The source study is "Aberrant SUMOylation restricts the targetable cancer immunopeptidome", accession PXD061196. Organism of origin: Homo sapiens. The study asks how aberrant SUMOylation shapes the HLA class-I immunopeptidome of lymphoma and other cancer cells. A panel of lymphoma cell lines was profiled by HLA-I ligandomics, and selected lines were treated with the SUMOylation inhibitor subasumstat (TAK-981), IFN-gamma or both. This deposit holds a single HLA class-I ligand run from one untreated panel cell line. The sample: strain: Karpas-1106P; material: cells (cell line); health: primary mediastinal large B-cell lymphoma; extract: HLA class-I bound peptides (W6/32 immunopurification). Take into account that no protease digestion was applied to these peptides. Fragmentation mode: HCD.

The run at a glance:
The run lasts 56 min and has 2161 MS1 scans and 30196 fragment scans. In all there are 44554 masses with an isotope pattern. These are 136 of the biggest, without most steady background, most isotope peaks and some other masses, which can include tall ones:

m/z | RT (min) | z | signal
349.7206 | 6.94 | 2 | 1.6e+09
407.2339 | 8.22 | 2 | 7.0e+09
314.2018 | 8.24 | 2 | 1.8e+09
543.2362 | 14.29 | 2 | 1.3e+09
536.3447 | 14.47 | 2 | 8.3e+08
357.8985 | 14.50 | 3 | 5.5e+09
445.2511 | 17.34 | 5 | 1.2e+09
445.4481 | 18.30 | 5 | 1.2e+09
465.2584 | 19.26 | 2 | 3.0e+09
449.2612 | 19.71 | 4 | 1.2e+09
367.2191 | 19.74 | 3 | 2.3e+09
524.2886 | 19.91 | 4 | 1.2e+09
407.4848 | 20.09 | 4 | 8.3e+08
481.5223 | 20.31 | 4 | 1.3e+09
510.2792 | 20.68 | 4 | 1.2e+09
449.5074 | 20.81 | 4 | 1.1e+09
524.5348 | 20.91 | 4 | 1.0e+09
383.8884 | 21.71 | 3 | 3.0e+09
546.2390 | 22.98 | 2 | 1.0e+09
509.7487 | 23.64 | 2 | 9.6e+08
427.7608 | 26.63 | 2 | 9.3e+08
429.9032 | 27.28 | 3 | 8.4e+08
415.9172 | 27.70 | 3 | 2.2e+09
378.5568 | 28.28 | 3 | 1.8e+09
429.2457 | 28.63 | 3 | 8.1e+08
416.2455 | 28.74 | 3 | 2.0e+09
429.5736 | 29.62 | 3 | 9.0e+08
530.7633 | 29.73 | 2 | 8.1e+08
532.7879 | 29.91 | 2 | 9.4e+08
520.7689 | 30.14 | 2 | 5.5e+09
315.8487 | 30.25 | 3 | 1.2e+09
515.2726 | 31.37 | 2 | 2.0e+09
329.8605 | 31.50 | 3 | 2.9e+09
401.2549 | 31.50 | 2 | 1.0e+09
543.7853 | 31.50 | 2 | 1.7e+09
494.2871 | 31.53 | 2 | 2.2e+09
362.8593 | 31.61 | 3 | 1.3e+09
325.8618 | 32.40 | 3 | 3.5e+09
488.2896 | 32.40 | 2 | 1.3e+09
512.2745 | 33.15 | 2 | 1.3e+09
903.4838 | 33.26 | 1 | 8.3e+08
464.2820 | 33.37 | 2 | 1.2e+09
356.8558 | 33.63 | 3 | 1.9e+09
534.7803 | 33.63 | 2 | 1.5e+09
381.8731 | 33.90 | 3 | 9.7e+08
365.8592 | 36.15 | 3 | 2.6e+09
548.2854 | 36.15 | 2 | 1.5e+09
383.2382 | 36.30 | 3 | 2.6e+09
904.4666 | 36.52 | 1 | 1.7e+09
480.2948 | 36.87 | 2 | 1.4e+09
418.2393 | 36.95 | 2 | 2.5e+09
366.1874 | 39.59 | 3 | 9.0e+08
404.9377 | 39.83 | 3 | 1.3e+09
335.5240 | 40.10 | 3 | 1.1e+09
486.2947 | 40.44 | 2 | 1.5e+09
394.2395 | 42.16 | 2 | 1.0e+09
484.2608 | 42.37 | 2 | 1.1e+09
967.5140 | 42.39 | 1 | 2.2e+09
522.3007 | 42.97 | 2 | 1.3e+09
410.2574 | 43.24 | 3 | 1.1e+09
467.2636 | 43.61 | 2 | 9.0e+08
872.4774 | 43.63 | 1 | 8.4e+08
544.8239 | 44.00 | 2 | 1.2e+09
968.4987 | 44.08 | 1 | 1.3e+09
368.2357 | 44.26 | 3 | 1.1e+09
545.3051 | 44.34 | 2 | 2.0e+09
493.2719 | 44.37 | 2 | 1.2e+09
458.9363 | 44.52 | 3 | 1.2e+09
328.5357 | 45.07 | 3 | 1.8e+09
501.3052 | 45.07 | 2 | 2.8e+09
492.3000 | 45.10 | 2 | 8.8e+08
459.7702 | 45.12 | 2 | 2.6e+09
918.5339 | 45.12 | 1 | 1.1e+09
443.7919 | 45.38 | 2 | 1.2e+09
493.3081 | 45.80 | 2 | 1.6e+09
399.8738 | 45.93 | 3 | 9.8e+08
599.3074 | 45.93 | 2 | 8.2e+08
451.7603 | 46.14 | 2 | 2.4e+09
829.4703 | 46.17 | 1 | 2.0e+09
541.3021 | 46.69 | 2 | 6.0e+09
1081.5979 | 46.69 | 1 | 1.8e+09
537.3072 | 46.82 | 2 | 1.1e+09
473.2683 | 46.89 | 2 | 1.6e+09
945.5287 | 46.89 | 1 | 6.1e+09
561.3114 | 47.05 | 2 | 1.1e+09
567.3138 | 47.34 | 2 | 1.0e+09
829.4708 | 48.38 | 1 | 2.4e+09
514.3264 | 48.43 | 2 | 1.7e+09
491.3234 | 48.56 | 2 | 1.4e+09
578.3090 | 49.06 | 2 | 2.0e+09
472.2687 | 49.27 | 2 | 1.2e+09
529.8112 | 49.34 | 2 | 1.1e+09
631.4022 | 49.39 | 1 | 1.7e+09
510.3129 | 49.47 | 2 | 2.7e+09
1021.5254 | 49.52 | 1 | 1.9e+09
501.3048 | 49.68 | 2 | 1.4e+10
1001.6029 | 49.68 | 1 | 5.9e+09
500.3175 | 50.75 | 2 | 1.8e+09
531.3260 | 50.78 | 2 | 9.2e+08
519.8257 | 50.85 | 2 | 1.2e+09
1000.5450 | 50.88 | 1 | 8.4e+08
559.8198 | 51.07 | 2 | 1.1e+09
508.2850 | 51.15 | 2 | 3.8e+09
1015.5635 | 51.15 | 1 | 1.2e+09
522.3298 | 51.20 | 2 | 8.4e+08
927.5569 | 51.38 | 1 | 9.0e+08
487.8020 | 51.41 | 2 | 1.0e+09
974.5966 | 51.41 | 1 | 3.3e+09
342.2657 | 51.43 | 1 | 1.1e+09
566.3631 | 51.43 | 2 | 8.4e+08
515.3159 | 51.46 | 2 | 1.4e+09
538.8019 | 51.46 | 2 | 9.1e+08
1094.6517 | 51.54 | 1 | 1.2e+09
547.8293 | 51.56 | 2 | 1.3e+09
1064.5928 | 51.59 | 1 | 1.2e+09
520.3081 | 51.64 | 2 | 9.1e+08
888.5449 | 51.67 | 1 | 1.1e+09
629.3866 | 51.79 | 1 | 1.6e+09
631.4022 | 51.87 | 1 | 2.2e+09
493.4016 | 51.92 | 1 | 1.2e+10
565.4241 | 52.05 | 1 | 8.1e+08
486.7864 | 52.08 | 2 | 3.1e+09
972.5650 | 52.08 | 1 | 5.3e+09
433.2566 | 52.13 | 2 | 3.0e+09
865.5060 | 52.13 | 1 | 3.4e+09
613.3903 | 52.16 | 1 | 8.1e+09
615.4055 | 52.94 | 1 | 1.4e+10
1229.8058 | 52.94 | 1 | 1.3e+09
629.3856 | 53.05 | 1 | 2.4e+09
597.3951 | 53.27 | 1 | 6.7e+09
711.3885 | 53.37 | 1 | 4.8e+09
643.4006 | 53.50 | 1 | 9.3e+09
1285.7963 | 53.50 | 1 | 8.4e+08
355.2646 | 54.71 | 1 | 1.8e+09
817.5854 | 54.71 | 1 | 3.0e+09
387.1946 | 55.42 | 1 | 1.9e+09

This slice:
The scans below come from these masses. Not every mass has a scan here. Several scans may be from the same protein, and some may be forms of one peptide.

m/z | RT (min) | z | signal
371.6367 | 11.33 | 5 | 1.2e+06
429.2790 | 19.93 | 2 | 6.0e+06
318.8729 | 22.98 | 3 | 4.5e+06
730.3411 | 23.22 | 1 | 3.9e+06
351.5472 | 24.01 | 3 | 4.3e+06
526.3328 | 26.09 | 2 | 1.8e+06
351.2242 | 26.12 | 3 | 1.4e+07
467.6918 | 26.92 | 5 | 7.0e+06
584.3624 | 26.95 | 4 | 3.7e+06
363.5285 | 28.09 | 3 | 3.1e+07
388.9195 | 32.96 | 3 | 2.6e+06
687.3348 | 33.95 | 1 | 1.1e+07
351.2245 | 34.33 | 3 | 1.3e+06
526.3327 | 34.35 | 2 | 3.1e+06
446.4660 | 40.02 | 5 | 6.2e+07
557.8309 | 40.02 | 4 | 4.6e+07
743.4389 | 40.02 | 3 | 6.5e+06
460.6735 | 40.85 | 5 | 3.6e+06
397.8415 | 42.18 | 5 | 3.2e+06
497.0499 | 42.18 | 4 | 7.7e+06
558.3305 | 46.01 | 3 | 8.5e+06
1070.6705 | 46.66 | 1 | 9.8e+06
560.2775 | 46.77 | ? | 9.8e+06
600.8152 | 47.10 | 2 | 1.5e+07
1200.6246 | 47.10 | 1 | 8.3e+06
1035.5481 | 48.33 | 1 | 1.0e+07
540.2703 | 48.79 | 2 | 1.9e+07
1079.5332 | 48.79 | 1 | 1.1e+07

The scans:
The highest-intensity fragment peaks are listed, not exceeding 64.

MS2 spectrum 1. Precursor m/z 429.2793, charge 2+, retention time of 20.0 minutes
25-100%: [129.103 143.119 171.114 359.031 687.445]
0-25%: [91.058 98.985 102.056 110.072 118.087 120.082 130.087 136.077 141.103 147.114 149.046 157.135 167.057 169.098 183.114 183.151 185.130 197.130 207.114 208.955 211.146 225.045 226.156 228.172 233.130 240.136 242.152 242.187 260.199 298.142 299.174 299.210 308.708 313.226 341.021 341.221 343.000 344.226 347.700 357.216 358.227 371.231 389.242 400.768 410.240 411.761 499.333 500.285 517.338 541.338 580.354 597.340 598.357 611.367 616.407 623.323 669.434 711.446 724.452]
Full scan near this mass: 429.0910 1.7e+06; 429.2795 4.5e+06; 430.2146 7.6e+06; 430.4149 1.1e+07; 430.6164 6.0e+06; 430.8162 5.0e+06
Best hit: GLAVKELK
Probability correct: 0.99
From: Large ribosomal subunit protein eL38 (RPL38, P63173)
Identified fragments: a2 = 143.119 | y6 = 687.445 | b2 = 171.114 | y1-18 = 129.103 | y5 = 616.407 | y4 = 517.338 | y6^2 = 344.226 | b3 = 242.152 | y2 = 260.199 | y1 = 147.114 | b6 = 598.357 | y3-18 = 371.231 | y3 = 389.242 | y1-17 = 130.087 | y7^2 = 400.768 | immonium E = 102.056 | b7 = 711.446 | b4 = 341.221 | y6-18 = 669.434 | b5-18^2 = 226.156 | a4 = 313.226 | internal AVK = 299.210 | internal LA-28 = 157.135 | internal VKE = 357.216 | y2-18 = 242.187 | internal VK = 228.172 | y5^2 = 308.708 | b6-18 = 580.354 | internal LA = 185.130

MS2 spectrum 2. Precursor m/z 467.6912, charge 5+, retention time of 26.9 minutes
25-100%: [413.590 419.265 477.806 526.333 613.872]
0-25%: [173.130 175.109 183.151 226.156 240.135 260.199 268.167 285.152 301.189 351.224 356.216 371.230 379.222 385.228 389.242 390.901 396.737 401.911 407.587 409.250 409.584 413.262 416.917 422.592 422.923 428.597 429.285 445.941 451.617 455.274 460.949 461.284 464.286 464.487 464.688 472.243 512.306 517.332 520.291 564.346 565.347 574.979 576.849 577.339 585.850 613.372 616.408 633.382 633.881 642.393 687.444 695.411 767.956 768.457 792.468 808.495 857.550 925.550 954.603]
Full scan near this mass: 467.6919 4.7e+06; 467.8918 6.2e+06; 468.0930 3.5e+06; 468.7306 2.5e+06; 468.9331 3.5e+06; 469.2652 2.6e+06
Compared with scan 1, the neutral mass is about 1476.88 Da heavier. The peaks in common include scan 1's y2, y3, y5 and y6.
Best hit: KEKAEKLKQSLPPGLAVKELK
Probability correct: 0.99
From: Large ribosomal subunit protein eL38 (RPL38, P63173)
Identified fragments: y10^2 = 526.333 | y9^2 = 477.806 | y10^3 = 351.224 | b11^2 = 642.393 | y2 = 260.199 | b11^3 = 428.597 | precursor-17^5+i = 464.487 | y6 = 687.444 | y8 = 857.550 | b10-17^2 = 577.339 | y9 = 954.603 | b11-17^2 = 633.881 | b10^2 = 585.850 | y5 = 616.408 | precursor-17^5 = 464.286 | b2-18 = 240.135 | b14^3 = 512.306 | b11-18^2 = 633.382 | b14^2+i = 768.457 | b14^2 = 767.956 | y3-18 = 371.230 | b10-18^2 = 576.849 | b12^3+i = 461.284 | b10^3 = 390.901 | b12^3 = 460.949 | precursor-17^5+2i = 464.688 | b5-17^2 = 285.152 | internal PGL = 268.167 | y3 = 389.242

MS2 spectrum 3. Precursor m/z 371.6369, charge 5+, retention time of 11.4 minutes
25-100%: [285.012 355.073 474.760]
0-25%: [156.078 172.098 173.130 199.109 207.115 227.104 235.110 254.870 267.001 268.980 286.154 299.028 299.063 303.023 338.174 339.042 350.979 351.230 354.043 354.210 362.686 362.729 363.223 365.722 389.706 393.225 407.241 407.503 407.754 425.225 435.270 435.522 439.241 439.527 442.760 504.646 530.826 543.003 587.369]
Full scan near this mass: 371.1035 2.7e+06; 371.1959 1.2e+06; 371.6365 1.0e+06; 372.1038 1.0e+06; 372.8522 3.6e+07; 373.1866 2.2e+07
Best hit: VKPEVKISEKKKIAEK
Probability correct: 0.60
From: Eukaryotic translation initiation factor 3 subunit J (EIF3J, O75822), if the peptide is right
Identified fragments: y9^2 = 530.826 | y14^3 = 543.003 | y9^3 = 354.210 | y10^2 = 587.369

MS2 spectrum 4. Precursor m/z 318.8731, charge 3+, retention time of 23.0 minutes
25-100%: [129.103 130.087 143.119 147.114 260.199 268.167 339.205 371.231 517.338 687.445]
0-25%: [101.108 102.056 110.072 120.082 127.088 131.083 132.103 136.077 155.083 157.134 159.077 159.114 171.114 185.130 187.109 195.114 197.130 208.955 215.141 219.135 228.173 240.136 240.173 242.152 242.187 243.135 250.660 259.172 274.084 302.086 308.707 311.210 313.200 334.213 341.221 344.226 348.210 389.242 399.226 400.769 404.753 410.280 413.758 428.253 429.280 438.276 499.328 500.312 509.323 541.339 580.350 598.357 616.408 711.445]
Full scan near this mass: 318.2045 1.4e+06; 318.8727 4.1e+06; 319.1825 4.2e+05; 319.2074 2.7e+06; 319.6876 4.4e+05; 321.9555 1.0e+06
Relative to scan 1, this peptide measures about 97.05 Da heavier. Recurring here: scan 1's y2, y3, y4, y5, y5^2, y6, y6^2 and y7^2. Shifted by that mass: scan 1's b2 to 268.167 (b3 here), b3 to 339.205 (b4 here), b4 to 438.276 (b5 here).
Best hit: PGLAVKELK
Probability correct: 0.99
From: Large ribosomal subunit protein eL38 (RPL38, P63173)
Identified fragments: y1-18 = 129.103 | b4 = 339.205 | internal GL-28 = 143.119 | b3 = 268.167 | y1 = 147.114 | y3-18 = 371.231 | y6 = 687.445 | y4 = 517.338 | y1-17 = 130.087 | y2 = 260.199 | b2 = 155.083 | y8^2 = 429.280 | internal GL = 171.114 | y3 = 389.242 | a4 = 311.210 | b5 = 438.276 | internal GLA = 242.152 | y5 = 616.408 | y6^2 = 344.226 | y4-17^2 = 250.660 | a5 = 410.280 | immonium E = 102.056 | b7^2 = 348.210 | internal AVKE = 428.253 | internal EL-28 = 215.141 | a2 = 127.088 | y7^2 = 400.769 | y2-18 = 242.187 | y4-18 = 499.328 | internal VK = 228.173 | precursor-17^3 = 313.200 | immonium K = 101.108 | a3 = 240.173 | internal LA-28 = 157.134 | internal LA = 185.130 | b8^2 = 404.753 | internal GLAV = 341.221 | y5^2 = 308.707 | y4^2 = 259.172 | internal EL = 243.135 | y4-17 = 500.312

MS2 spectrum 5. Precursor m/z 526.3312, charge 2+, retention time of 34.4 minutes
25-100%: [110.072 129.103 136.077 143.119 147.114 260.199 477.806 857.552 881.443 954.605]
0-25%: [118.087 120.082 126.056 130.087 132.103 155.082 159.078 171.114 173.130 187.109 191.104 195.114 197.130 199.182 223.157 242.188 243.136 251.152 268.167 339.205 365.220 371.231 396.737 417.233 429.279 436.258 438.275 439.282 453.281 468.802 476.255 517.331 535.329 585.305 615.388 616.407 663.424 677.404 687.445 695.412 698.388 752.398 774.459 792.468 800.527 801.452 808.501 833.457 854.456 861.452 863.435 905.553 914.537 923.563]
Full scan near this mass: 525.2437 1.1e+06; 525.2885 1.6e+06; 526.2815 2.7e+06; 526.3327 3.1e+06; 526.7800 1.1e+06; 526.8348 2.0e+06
Compared with scan 4, the neutral mass is about 97.05 Da heavier. Shared peaks include scan 4's y1, y2, y5, y6 and y8^2. Moved by the same mass, divided by the ion's charge: scan 4's b3 to 365.220 (b4 here), b4 to 436.258 (b5 here), b5 to 535.329 (b6 here), b7^2 to 396.737 (b8^2 here), b8^2 to 453.281 (b9^2 here).
Best hit: PPGLAVKELK
Probability correct: 0.99
From: Large ribosomal subunit protein eL38 (RPL38, P63173)
Identified fragments: y9^2 = 477.806 | y1-18 = 129.103 | y9 = 954.605 | internal GL-28 = 143.119 | y2 = 260.199 | y8 = 857.552 | y1 = 147.114 | b8 = 792.468 | y6 = 687.445 | b9 = 905.553 | internal GL = 171.114 | b8-18 = 774.459 | b7 = 663.424 | y1-17 = 130.087 | b6 = 535.329 | internal PG = 155.082 | b9^2 = 453.281 | internal PGL = 268.167 | y5 = 616.407 | b2 = 195.114 | internal EL = 243.136 | internal PGLA = 339.205 | b5 = 436.258 | y3-18 = 371.231 | y9-18^2 = 468.802 | y2-18 = 242.188 | b8^2 = 396.737 | y7 = 800.527 | y8^2 = 429.279 | internal PGLAV = 438.275 | b4 = 365.220

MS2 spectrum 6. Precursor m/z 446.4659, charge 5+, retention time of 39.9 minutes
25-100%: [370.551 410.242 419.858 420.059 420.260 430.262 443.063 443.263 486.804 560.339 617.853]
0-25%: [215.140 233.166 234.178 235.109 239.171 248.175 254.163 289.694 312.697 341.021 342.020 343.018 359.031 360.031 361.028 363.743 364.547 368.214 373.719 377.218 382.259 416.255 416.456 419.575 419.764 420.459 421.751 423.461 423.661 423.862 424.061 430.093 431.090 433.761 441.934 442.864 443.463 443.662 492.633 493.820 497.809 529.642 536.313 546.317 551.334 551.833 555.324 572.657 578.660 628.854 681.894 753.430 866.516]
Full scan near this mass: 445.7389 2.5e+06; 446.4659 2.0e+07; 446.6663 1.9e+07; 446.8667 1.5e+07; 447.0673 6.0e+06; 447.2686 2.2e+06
Best hit: PRKIEEIKDFLLTARRKD
Probability correct: 0.99
From: Large ribosomal subunit protein eL38 (RPL38, P63173)
Identified fragments: y7^2 = 430.262 | y8^2 = 486.804 | y9^2 = 560.339 | y10^2 = 617.853 | precursor-17^5 = 443.063 | b9^3 = 370.551 | precursor-17^5+i = 443.263 | precursor-17^5+2i = 443.463 | precursor-18^5 = 442.864 | y6^2 = 373.719 | b7^2 = 433.761 | b9^2 = 555.324 | b10^3 = 419.575 | b3 = 382.259 | y14^3 = 578.660 | b8^2 = 497.809 | b6^2 = 377.218 | b9-18^2 = 546.317 | b6 = 753.430 | b4^2 = 248.175 | b10^2 = 628.854 | y9-18^2+i = 551.833 | y9-18^2 = 551.334 | b7 = 866.516 | y11^2 = 681.894 | b4-18^2 = 239.171 | y7-17^2 = 421.751 | b5^2 = 312.697 | y12^3 = 492.633 | b2 = 254.163 | precursor-17^5+3i = 443.662 | internal LT = 215.140 | b6-18^2 = 368.214

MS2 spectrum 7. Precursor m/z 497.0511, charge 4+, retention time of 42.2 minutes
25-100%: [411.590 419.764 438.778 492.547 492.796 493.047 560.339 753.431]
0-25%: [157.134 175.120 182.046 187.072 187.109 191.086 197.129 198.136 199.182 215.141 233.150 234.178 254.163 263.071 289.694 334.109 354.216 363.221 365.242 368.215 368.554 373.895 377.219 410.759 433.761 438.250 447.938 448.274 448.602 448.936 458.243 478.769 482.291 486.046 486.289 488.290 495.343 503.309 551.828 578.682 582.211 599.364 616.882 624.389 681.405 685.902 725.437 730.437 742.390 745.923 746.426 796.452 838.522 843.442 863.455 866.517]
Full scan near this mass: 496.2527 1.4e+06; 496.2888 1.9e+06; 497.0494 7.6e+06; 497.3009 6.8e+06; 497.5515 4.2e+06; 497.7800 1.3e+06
Relative to scan 6, this peptide measures about 243.12 Da lighter. Recurring here: that scan's b2, b6, b6^2, b7 and b7^2. Shifted by that mass, divided by the ion's charge: scan 6's y8^2 to 365.242 (y6^2 here), y9^2 to 438.778 (y7^2 here), y11^2 to 560.339 (y9^2 here), y12^3 to 411.590 (y10^3 here).
Best hit: PRKIEEIKDFLLTARR
Probability correct: 0.99
From: Large ribosomal subunit protein eL38 (RPL38, P63173)
Identified fragments: y9^2 = 560.339 | precursor-17^4 = 492.796 | b6 = 753.431 | precursor-17^4+i = 493.047 | y7^2 = 438.778 | precursor-18^4 = 492.547 | y10^3 = 411.590 | y10^2 = 616.882 | b7 = 866.517 | y1 = 175.120 | b5 = 624.389 | b6-18^2 = 368.215 | y11^2 = 681.405 | y9^3 = 373.895 | b6^2 = 377.219 | b7^2 = 433.761 | y5-17 = 599.364 | y4 = 503.309 | y12^2+i = 746.426 | a7 = 838.522 | y12^2 = 745.923 | internal LT = 215.141 | y9-17^2 = 551.828 | a6 = 725.437 | b4 = 495.343 | y6^2 = 365.242 | internal LT-18 = 197.129 | b2 = 254.163

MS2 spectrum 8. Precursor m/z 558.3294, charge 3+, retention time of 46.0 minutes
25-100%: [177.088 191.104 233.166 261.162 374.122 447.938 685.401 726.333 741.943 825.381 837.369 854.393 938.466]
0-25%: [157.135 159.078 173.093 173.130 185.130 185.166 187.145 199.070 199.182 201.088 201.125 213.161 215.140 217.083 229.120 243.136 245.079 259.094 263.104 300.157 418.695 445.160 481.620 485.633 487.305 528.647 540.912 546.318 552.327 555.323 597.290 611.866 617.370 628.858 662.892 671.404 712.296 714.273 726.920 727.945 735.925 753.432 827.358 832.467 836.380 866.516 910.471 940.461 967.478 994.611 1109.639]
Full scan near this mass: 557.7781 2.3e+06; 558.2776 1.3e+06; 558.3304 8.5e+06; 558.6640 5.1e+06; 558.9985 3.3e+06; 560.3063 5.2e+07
Against scan 7, this peptide measures about 312.21 Da lighter. Shared peaks include scan 7's b6 and b7. Shifted by that mass: that scan's y4 to 191.104 (y2 here).
Best hit: PRKIEEIKDFLLTA
Probability correct: 0.99
From: Large ribosomal subunit protein eL38 (RPL38, P63173)
Identified fragments: y2 = 191.104 | b11^2 = 685.401 | b12^2 = 741.943 | b7 = 866.516 | b10^2 = 628.858 | b6 = 753.432 | precursor-18^3 = 552.327 | y2-18 = 173.093 | b8 = 994.611 | b9^2 = 555.323 | b9 = 1109.639 | b9-18^2 = 546.318

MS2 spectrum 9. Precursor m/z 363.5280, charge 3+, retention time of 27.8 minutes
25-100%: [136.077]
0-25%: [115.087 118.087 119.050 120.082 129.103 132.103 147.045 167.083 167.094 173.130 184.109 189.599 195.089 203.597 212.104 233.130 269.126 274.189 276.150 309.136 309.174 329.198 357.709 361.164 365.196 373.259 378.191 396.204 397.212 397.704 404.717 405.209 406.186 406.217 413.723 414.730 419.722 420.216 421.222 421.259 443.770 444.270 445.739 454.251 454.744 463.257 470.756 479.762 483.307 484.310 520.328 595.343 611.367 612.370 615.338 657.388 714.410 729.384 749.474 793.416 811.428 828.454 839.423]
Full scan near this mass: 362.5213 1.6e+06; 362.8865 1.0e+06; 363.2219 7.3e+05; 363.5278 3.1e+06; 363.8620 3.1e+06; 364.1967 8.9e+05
Best hit: YPNGHFVRV
Probability correct: 0.99
From: DIS3-like exonuclease 1 (DIS3L, Q8TF46)
Identified fragments: immonium Y = 136.077 | y8^2 = 463.257 | y4 = 520.328 | y7 = 828.454 | y6 = 714.410 | y7^2 = 414.730 | immonium F = 120.082 | y8-17^2 = 454.744 | y8^3 = 309.174 | internal PN = 212.104 | y5^2 = 329.198 | y3 = 373.259 | y5 = 657.388 | y2 = 274.189 | y6^2 = 357.709 | y7-17^2 = 406.217 | internal PN-28 = 184.109 | y1 = 118.087 | internal PNG = 269.126 | internal PNGH = 406.186 | y7-17 = 811.428 | a2 = 233.130 | internal GH = 195.089 | internal GH-28 = 167.094

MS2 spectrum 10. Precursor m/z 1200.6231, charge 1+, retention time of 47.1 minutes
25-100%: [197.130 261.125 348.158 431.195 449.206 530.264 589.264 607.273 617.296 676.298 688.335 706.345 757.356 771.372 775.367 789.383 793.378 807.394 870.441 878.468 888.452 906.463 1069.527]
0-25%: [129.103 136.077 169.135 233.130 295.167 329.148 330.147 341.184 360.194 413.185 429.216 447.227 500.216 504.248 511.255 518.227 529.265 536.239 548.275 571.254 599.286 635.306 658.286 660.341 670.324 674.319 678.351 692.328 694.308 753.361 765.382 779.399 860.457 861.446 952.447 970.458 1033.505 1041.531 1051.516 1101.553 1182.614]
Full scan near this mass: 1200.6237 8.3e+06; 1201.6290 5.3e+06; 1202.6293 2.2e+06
Best hit: VPYSTSASLYI
Probability correct: 0.99
From: Branched-chain-amino-acid aminotransferase, cytosolic (BCAT1, P54687)
Identified fragments: b8-18 = 775.367 | b9-18 = 888.452 | b9 = 906.463 | b8 = 793.378 | b7 = 706.345 | b7-18 = 688.335 | internal PYSTSA = 607.273 | b10 = 1069.527 | b5-18 = 530.264 | internal PYS = 348.158 | a9 = 878.468 | b6-18 = 617.296 | internal PYST = 449.206 | b2 = 197.130 | internal PY = 261.125 | b3 = 360.194 | a7 = 678.351 | b5 = 548.275 | b4 = 447.227 | immonium Y = 136.077 | b6 = 635.306 | a2 = 169.135 | internal PYS-18 = 330.147 | b10-18 = 1051.516 | y10 = 1101.553 | internal PY-28 = 233.130 | precursor-18 = 1182.614 | a10 = 1041.531 | internal PYSTS = 536.239 | y2 = 295.167 | a8 = 765.382

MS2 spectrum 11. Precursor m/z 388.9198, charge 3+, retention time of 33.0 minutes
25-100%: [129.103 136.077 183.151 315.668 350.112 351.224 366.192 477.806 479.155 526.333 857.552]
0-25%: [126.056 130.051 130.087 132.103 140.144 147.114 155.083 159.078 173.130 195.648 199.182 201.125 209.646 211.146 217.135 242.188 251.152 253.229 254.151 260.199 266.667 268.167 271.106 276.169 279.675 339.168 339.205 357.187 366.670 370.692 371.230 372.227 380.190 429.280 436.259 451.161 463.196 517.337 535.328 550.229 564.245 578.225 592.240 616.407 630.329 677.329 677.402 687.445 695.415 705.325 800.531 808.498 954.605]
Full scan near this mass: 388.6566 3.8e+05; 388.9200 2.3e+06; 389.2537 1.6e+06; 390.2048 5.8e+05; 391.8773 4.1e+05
Relative to scan 5, this peptide measures about 113.09 Da heavier. Recurring here: that scan's y2, y5, y6, y7, y8, y8^2, y9 and y9^2.
Best hit: LPPGLAVKELK
Probability correct: 0.99
From: Large ribosomal subunit protein eL38 (RPL38, P63173)
Identified fragments: y9^2 = 477.806 | y1-18 = 129.103 | y10^3 = 351.224 | y10^2 = 526.333 | a2 = 183.151 | y8 = 857.552 | y2 = 260.199 | y6 = 687.445 | y1 = 147.114 | y4 = 517.337 | b2 = 211.146 | internal PGL = 268.167 | y5 = 616.407 | internal PGLA = 339.205 | y1-17 = 130.087 | y7 = 800.531 | y9 = 954.605 | y3-18 = 371.230 | internal PPGLA = 436.259 | y8^2 = 429.280 | internal PPGLAV = 535.328 | y2-18 = 242.188

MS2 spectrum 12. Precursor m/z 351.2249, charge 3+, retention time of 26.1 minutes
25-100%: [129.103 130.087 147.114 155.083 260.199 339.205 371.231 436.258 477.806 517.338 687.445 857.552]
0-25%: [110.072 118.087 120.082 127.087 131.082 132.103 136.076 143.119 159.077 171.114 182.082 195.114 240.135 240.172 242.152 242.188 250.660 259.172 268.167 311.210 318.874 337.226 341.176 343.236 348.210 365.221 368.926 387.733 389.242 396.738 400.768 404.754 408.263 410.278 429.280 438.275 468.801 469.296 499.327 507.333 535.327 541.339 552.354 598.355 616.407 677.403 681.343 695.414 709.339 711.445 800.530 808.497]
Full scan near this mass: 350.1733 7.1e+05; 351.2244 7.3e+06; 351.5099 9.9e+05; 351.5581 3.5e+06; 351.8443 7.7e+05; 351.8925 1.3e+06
The same neutral mass as scan 5, at another charge, but 8 min earlier. Recurring here: that scan's y1, y2, y5, y6, y7, y8, y8^2 and y9^2.
Best hit: PPGLAVKELK
Probability correct: 0.99
From: Large ribosomal subunit protein eL38 (RPL38, P63173)
Identified fragments: y1-18 = 129.103 | y9^2 = 477.806 | b5 = 436.258 | y8 = 857.552 | internal PG = 155.083 | y1 = 147.114 | y2 = 260.199 | y4 = 517.338 | y6 = 687.445 | y3-18 = 371.231 | internal PGLA = 339.205 | y1-17 = 130.087 | internal PGL = 268.167 | b4 = 365.221 | y5 = 616.407 | b6 = 535.327 | y3 = 389.242 | y7 = 800.530 | y9^3 = 318.874 | a5 = 408.263 | internal PG-28 = 127.087 | a6 = 507.333 | y8^2 = 429.280 | internal PGLAV = 438.275 | a4 = 337.226 | b8^2 = 396.738 | internal GL-28 = 143.119 | y4-18 = 499.327 | y4-17^2 = 250.660 | y7^2 = 400.768 | y2-18 = 242.188 | internal GLA = 242.152 | b2 = 195.114 | y4^2 = 259.172 | b8-18^2 = 387.733 | y9-17^2 = 469.296 | internal GL = 171.114 | y9-18^2 = 468.801

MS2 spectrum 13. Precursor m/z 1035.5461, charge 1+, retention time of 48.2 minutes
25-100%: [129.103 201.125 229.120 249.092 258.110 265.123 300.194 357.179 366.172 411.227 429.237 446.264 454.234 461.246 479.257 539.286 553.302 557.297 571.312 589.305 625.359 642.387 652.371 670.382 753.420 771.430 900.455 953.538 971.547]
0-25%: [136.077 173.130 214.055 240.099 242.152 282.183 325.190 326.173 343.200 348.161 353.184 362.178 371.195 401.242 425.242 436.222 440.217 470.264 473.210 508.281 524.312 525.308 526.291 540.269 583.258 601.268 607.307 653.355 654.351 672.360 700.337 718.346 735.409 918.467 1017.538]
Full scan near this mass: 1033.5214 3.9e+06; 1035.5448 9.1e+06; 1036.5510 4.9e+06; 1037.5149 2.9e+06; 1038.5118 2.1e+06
Best hit: SLVEQLTM[+15.9949]V
Probability correct: 0.99
From: Mediator of RNA polymerase II transcription subunit 24 (MED24, O75448)
Identified fragments: b6 = 670.382 | b5 = 557.297 | y3 = 366.172 | b2 = 201.125 | internal VEQ = 357.179 | b3 = 300.194 | y2 = 265.123 | b4 = 429.237 | b7 = 771.430 | b7-18 = 753.420 | internal EQ = 258.110 | b5-18 = 539.286 | b6-18 = 652.371 | y4 = 479.257 | y5-18 = 589.305 | precursor-64 = 971.547 | internal VE = 229.120 | internal TM[+15.9949] = 249.092 | b8-18 = 900.455 | a6 = 642.387 | y4-18 = 461.246 | b4-18 = 411.227 | internal EQL = 371.195 | precursor-18 = 1017.538 | internal EQ-18 = 240.099 | internal LVEQ = 470.264 | internal QL = 242.152 | a2 = 173.130 | internal EQL-18 = 353.184 | internal QLT-18 = 325.190 | b8 = 918.467 | internal QLT = 343.200 | b6-17 = 653.355 | y6-64 = 672.360 | internal LTM[+15.9949] = 362.178 | y6-18 = 718.346 | b5-17 = 540.269 | a4 = 401.242 | y3-18 = 348.161

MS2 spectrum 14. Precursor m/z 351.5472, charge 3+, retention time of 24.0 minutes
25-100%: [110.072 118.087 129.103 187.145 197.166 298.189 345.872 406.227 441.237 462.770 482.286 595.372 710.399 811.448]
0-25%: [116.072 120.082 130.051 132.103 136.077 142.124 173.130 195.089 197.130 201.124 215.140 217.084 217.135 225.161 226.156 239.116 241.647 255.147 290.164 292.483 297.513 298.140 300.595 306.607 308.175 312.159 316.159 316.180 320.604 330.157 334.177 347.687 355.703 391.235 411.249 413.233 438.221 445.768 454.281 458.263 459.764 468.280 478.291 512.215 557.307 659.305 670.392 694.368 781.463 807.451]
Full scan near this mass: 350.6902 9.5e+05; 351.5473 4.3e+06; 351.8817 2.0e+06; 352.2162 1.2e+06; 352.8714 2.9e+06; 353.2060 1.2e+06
Best hit: KLTDIARHV
Probability correct: 0.99
From: DIS3-like exonuclease 1 (DIS3L, Q8TF46)
Identified fragments: y4 = 482.286 | y6 = 710.399 | precursor-17^3 = 345.872 | y7^2 = 406.227 | immonium H = 110.072 | y8^2 = 462.770 | y7 = 811.448 | y5^2 = 298.189 | y5 = 595.372 | y1 = 118.087 | internal LT-28 = 187.145 | b4-17 = 441.237 | y3 = 411.249 | b4 = 458.263 | internal LT = 215.140 | y6^2 = 355.703 | b8-17^2 = 459.764 | y2 = 255.147 | internal TD = 217.084 | b7-17^2 = 391.235 | b2-17 = 225.161 | b8^2 = 468.280 | internal IARH = 478.291 | internal LT-18 = 197.130 | b7-17 = 781.463 | y4^2 = 241.647

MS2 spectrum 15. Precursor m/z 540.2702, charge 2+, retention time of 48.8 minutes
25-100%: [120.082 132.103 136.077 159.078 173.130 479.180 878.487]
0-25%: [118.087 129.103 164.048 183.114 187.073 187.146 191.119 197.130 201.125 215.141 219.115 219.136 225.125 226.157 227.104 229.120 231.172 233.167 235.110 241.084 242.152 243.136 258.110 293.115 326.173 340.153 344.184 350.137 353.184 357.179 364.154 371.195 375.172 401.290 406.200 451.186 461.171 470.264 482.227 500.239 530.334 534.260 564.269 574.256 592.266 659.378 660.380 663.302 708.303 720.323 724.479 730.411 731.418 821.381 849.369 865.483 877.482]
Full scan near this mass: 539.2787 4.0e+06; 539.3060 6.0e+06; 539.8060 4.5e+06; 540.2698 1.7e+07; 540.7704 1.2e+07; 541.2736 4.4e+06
Best hit: DAYELQEVI
Probability correct: 0.99
From: STE20/SPS1-related proline-alanine-rich protein kinase (STK39, Q9UEW8)
Identified fragments: y1 = 132.103 | immonium Y = 136.077 | b4 = 479.180 | a2 = 159.078 | internal EV-28 = 201.125 | b2 = 187.073 | internal YE = 293.115 | b7 = 849.369 | b5 = 592.266 | b3 = 350.137 | internal ELQ = 371.195 | internal QE = 258.110 | internal LQ = 242.152 | y2 = 231.172 | b6 = 720.323 | internal EV = 229.120 | internal EL = 243.136 | internal EL-28 = 215.141 | internal YEL = 406.200 | internal ELQ-18 = 353.184 | internal QEV = 357.179 | a5 = 564.269 | y4-18 = 470.264 | internal AYE = 364.154 | internal YELQ = 534.260 | internal EL-18 = 225.125 | b5-18 = 574.256 | internal ELQE = 500.239 | internal AY = 235.110 | b4-18 = 461.171 | a4 = 451.186

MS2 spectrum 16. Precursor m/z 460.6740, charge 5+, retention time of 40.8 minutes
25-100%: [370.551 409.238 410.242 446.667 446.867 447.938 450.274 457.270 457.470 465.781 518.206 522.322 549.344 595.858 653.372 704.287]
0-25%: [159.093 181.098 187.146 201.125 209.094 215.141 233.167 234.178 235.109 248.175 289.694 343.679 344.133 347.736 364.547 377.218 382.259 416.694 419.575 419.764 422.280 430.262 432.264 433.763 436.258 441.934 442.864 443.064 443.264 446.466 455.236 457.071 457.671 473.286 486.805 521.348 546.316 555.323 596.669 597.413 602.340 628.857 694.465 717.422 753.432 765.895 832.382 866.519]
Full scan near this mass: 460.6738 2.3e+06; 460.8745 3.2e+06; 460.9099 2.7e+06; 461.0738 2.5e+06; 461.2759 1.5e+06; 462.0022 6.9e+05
Against scan 6, the neutral mass is about 71.04 Da heavier. The peaks in common include that scan's b6, b6^2, b7, b7^2, b9^2, b9^3, b10^2 and b10^3. Shifted by that mass, divided by the ion's charge: that scan's y6^2 to 409.238 (y7^2 here), y7^2 to 465.781 (y8^2 here), y8^2 to 522.322 (y9^2 here), y9^2 to 595.858 (y10^2 here), y10^2 to 653.372 (y11^2 here).
Best hit: PRKIEEIKDFLLTARRKDA
Probability correct: 0.99
From: Large ribosomal subunit protein eL38 (RPL38, P63173)
Identified fragments: y8^2 = 465.781 | y9^2 = 522.322 | y10^2 = 595.858 | b11^3 = 457.270 | y11^2 = 653.372 | b9^3 = 370.551 | y7^2 = 409.238 | b9^2 = 555.323 | precursor-18^5 = 457.071 | b3 = 382.259 | b6^2 = 377.218 | b6 = 753.432 | b4^2 = 248.175 | y12^2 = 717.422 | b10^3 = 419.575 | y15^3 = 602.340 | b10^2 = 628.857 | b9-18^2 = 546.316 | b7 = 866.519 | b7^2 = 433.763

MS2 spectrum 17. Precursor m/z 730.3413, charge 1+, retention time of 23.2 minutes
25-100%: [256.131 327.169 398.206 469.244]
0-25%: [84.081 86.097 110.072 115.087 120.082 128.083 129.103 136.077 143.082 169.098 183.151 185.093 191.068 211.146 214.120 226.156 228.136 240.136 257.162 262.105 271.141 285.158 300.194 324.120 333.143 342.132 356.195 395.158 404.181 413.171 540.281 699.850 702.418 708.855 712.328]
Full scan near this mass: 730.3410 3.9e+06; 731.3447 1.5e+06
Best hit: [+42.0106]-AAAAAAAGD
Probability correct: 0.99
From: Eukaryotic translation initiation factor 3 subunit J (EIF3J, O75822)
Identified fragments: b5 = 398.206 | b4 = 327.169 | b3 = 256.131 | b6 = 469.244 | b2 = 185.093 | internal AAA = 214.120 | internal AAAA = 285.158 | y3 = 262.105 | a3 = 228.136 | b7 = 540.281 | internal AA = 143.082 | y2 = 191.068 | y5 = 404.181 | y4 = 333.143 | precursor-18 = 712.328 | internal AA-28 = 115.087 | internal AAAG = 271.141

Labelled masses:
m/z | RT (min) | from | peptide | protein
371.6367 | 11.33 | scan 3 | VKPEVKISEKKKIAEK (uncertain) | EIF3J, if the peptide is right
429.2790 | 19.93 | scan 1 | GLAVKELK | RPL38
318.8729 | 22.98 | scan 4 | PGLAVKELK | RPL38
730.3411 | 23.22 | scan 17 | [+42.0106]-AAAAAAAGD | EIF3J
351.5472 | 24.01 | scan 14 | KLTDIARHV | DIS3L
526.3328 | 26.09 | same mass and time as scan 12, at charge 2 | PPGLAVKELK | RPL38
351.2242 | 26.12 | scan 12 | PPGLAVKELK | RPL38
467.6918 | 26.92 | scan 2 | KEKAEKLKQSLPPGLAVKELK | RPL38
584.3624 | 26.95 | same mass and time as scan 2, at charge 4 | KEKAEKLKQSLPPGLAVKELK | RPL38
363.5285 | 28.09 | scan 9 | YPNGHFVRV | DIS3L
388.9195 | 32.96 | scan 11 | LPPGLAVKELK | RPL38
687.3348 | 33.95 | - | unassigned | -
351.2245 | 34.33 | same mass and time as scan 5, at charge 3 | PPGLAVKELK | RPL38
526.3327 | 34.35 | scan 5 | PPGLAVKELK | RPL38
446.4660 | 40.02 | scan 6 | PRKIEEIKDFLLTARRKD | RPL38
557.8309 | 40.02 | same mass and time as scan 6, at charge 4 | PRKIEEIKDFLLTARRKD | RPL38
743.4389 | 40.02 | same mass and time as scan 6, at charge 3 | PRKIEEIKDFLLTARRKD | RPL38
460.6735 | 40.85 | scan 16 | PRKIEEIKDFLLTARRKDA | RPL38
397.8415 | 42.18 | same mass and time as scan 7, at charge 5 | PRKIEEIKDFLLTARR | RPL38
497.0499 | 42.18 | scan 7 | PRKIEEIKDFLLTARR | RPL38
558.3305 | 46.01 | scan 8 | PRKIEEIKDFLLTA | RPL38
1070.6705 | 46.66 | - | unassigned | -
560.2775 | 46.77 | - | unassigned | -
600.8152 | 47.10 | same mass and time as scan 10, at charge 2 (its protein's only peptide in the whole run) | VPYSTSASLYI | BCAT1 (rests on one peptide)
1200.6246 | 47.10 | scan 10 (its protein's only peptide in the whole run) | VPYSTSASLYI | BCAT1 (rests on one peptide)
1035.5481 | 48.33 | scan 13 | SLVEQLTM[+15.9949]V | MED24
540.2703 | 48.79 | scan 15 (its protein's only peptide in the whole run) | DAYELQEVI | STK39 (rests on one peptide)
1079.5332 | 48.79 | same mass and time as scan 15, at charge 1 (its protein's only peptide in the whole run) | DAYELQEVI | STK39 (rests on one peptide)

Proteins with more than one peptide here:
- Scans 1, 2, 4, 5, 6, 7, 8, 11, 12 and 16: 9 peptides of Large ribosomal subunit protein eL38 (RPL38, P63173). These scans cover residues 2-20 and 50-70 of its 70 residues.
- Scans 9 and 14: 2 peptides of DIS3-like exonuclease 1 (DIS3L, Q8TF46). These scans cover residues 405-413 and 631-639 of its 1054 residues.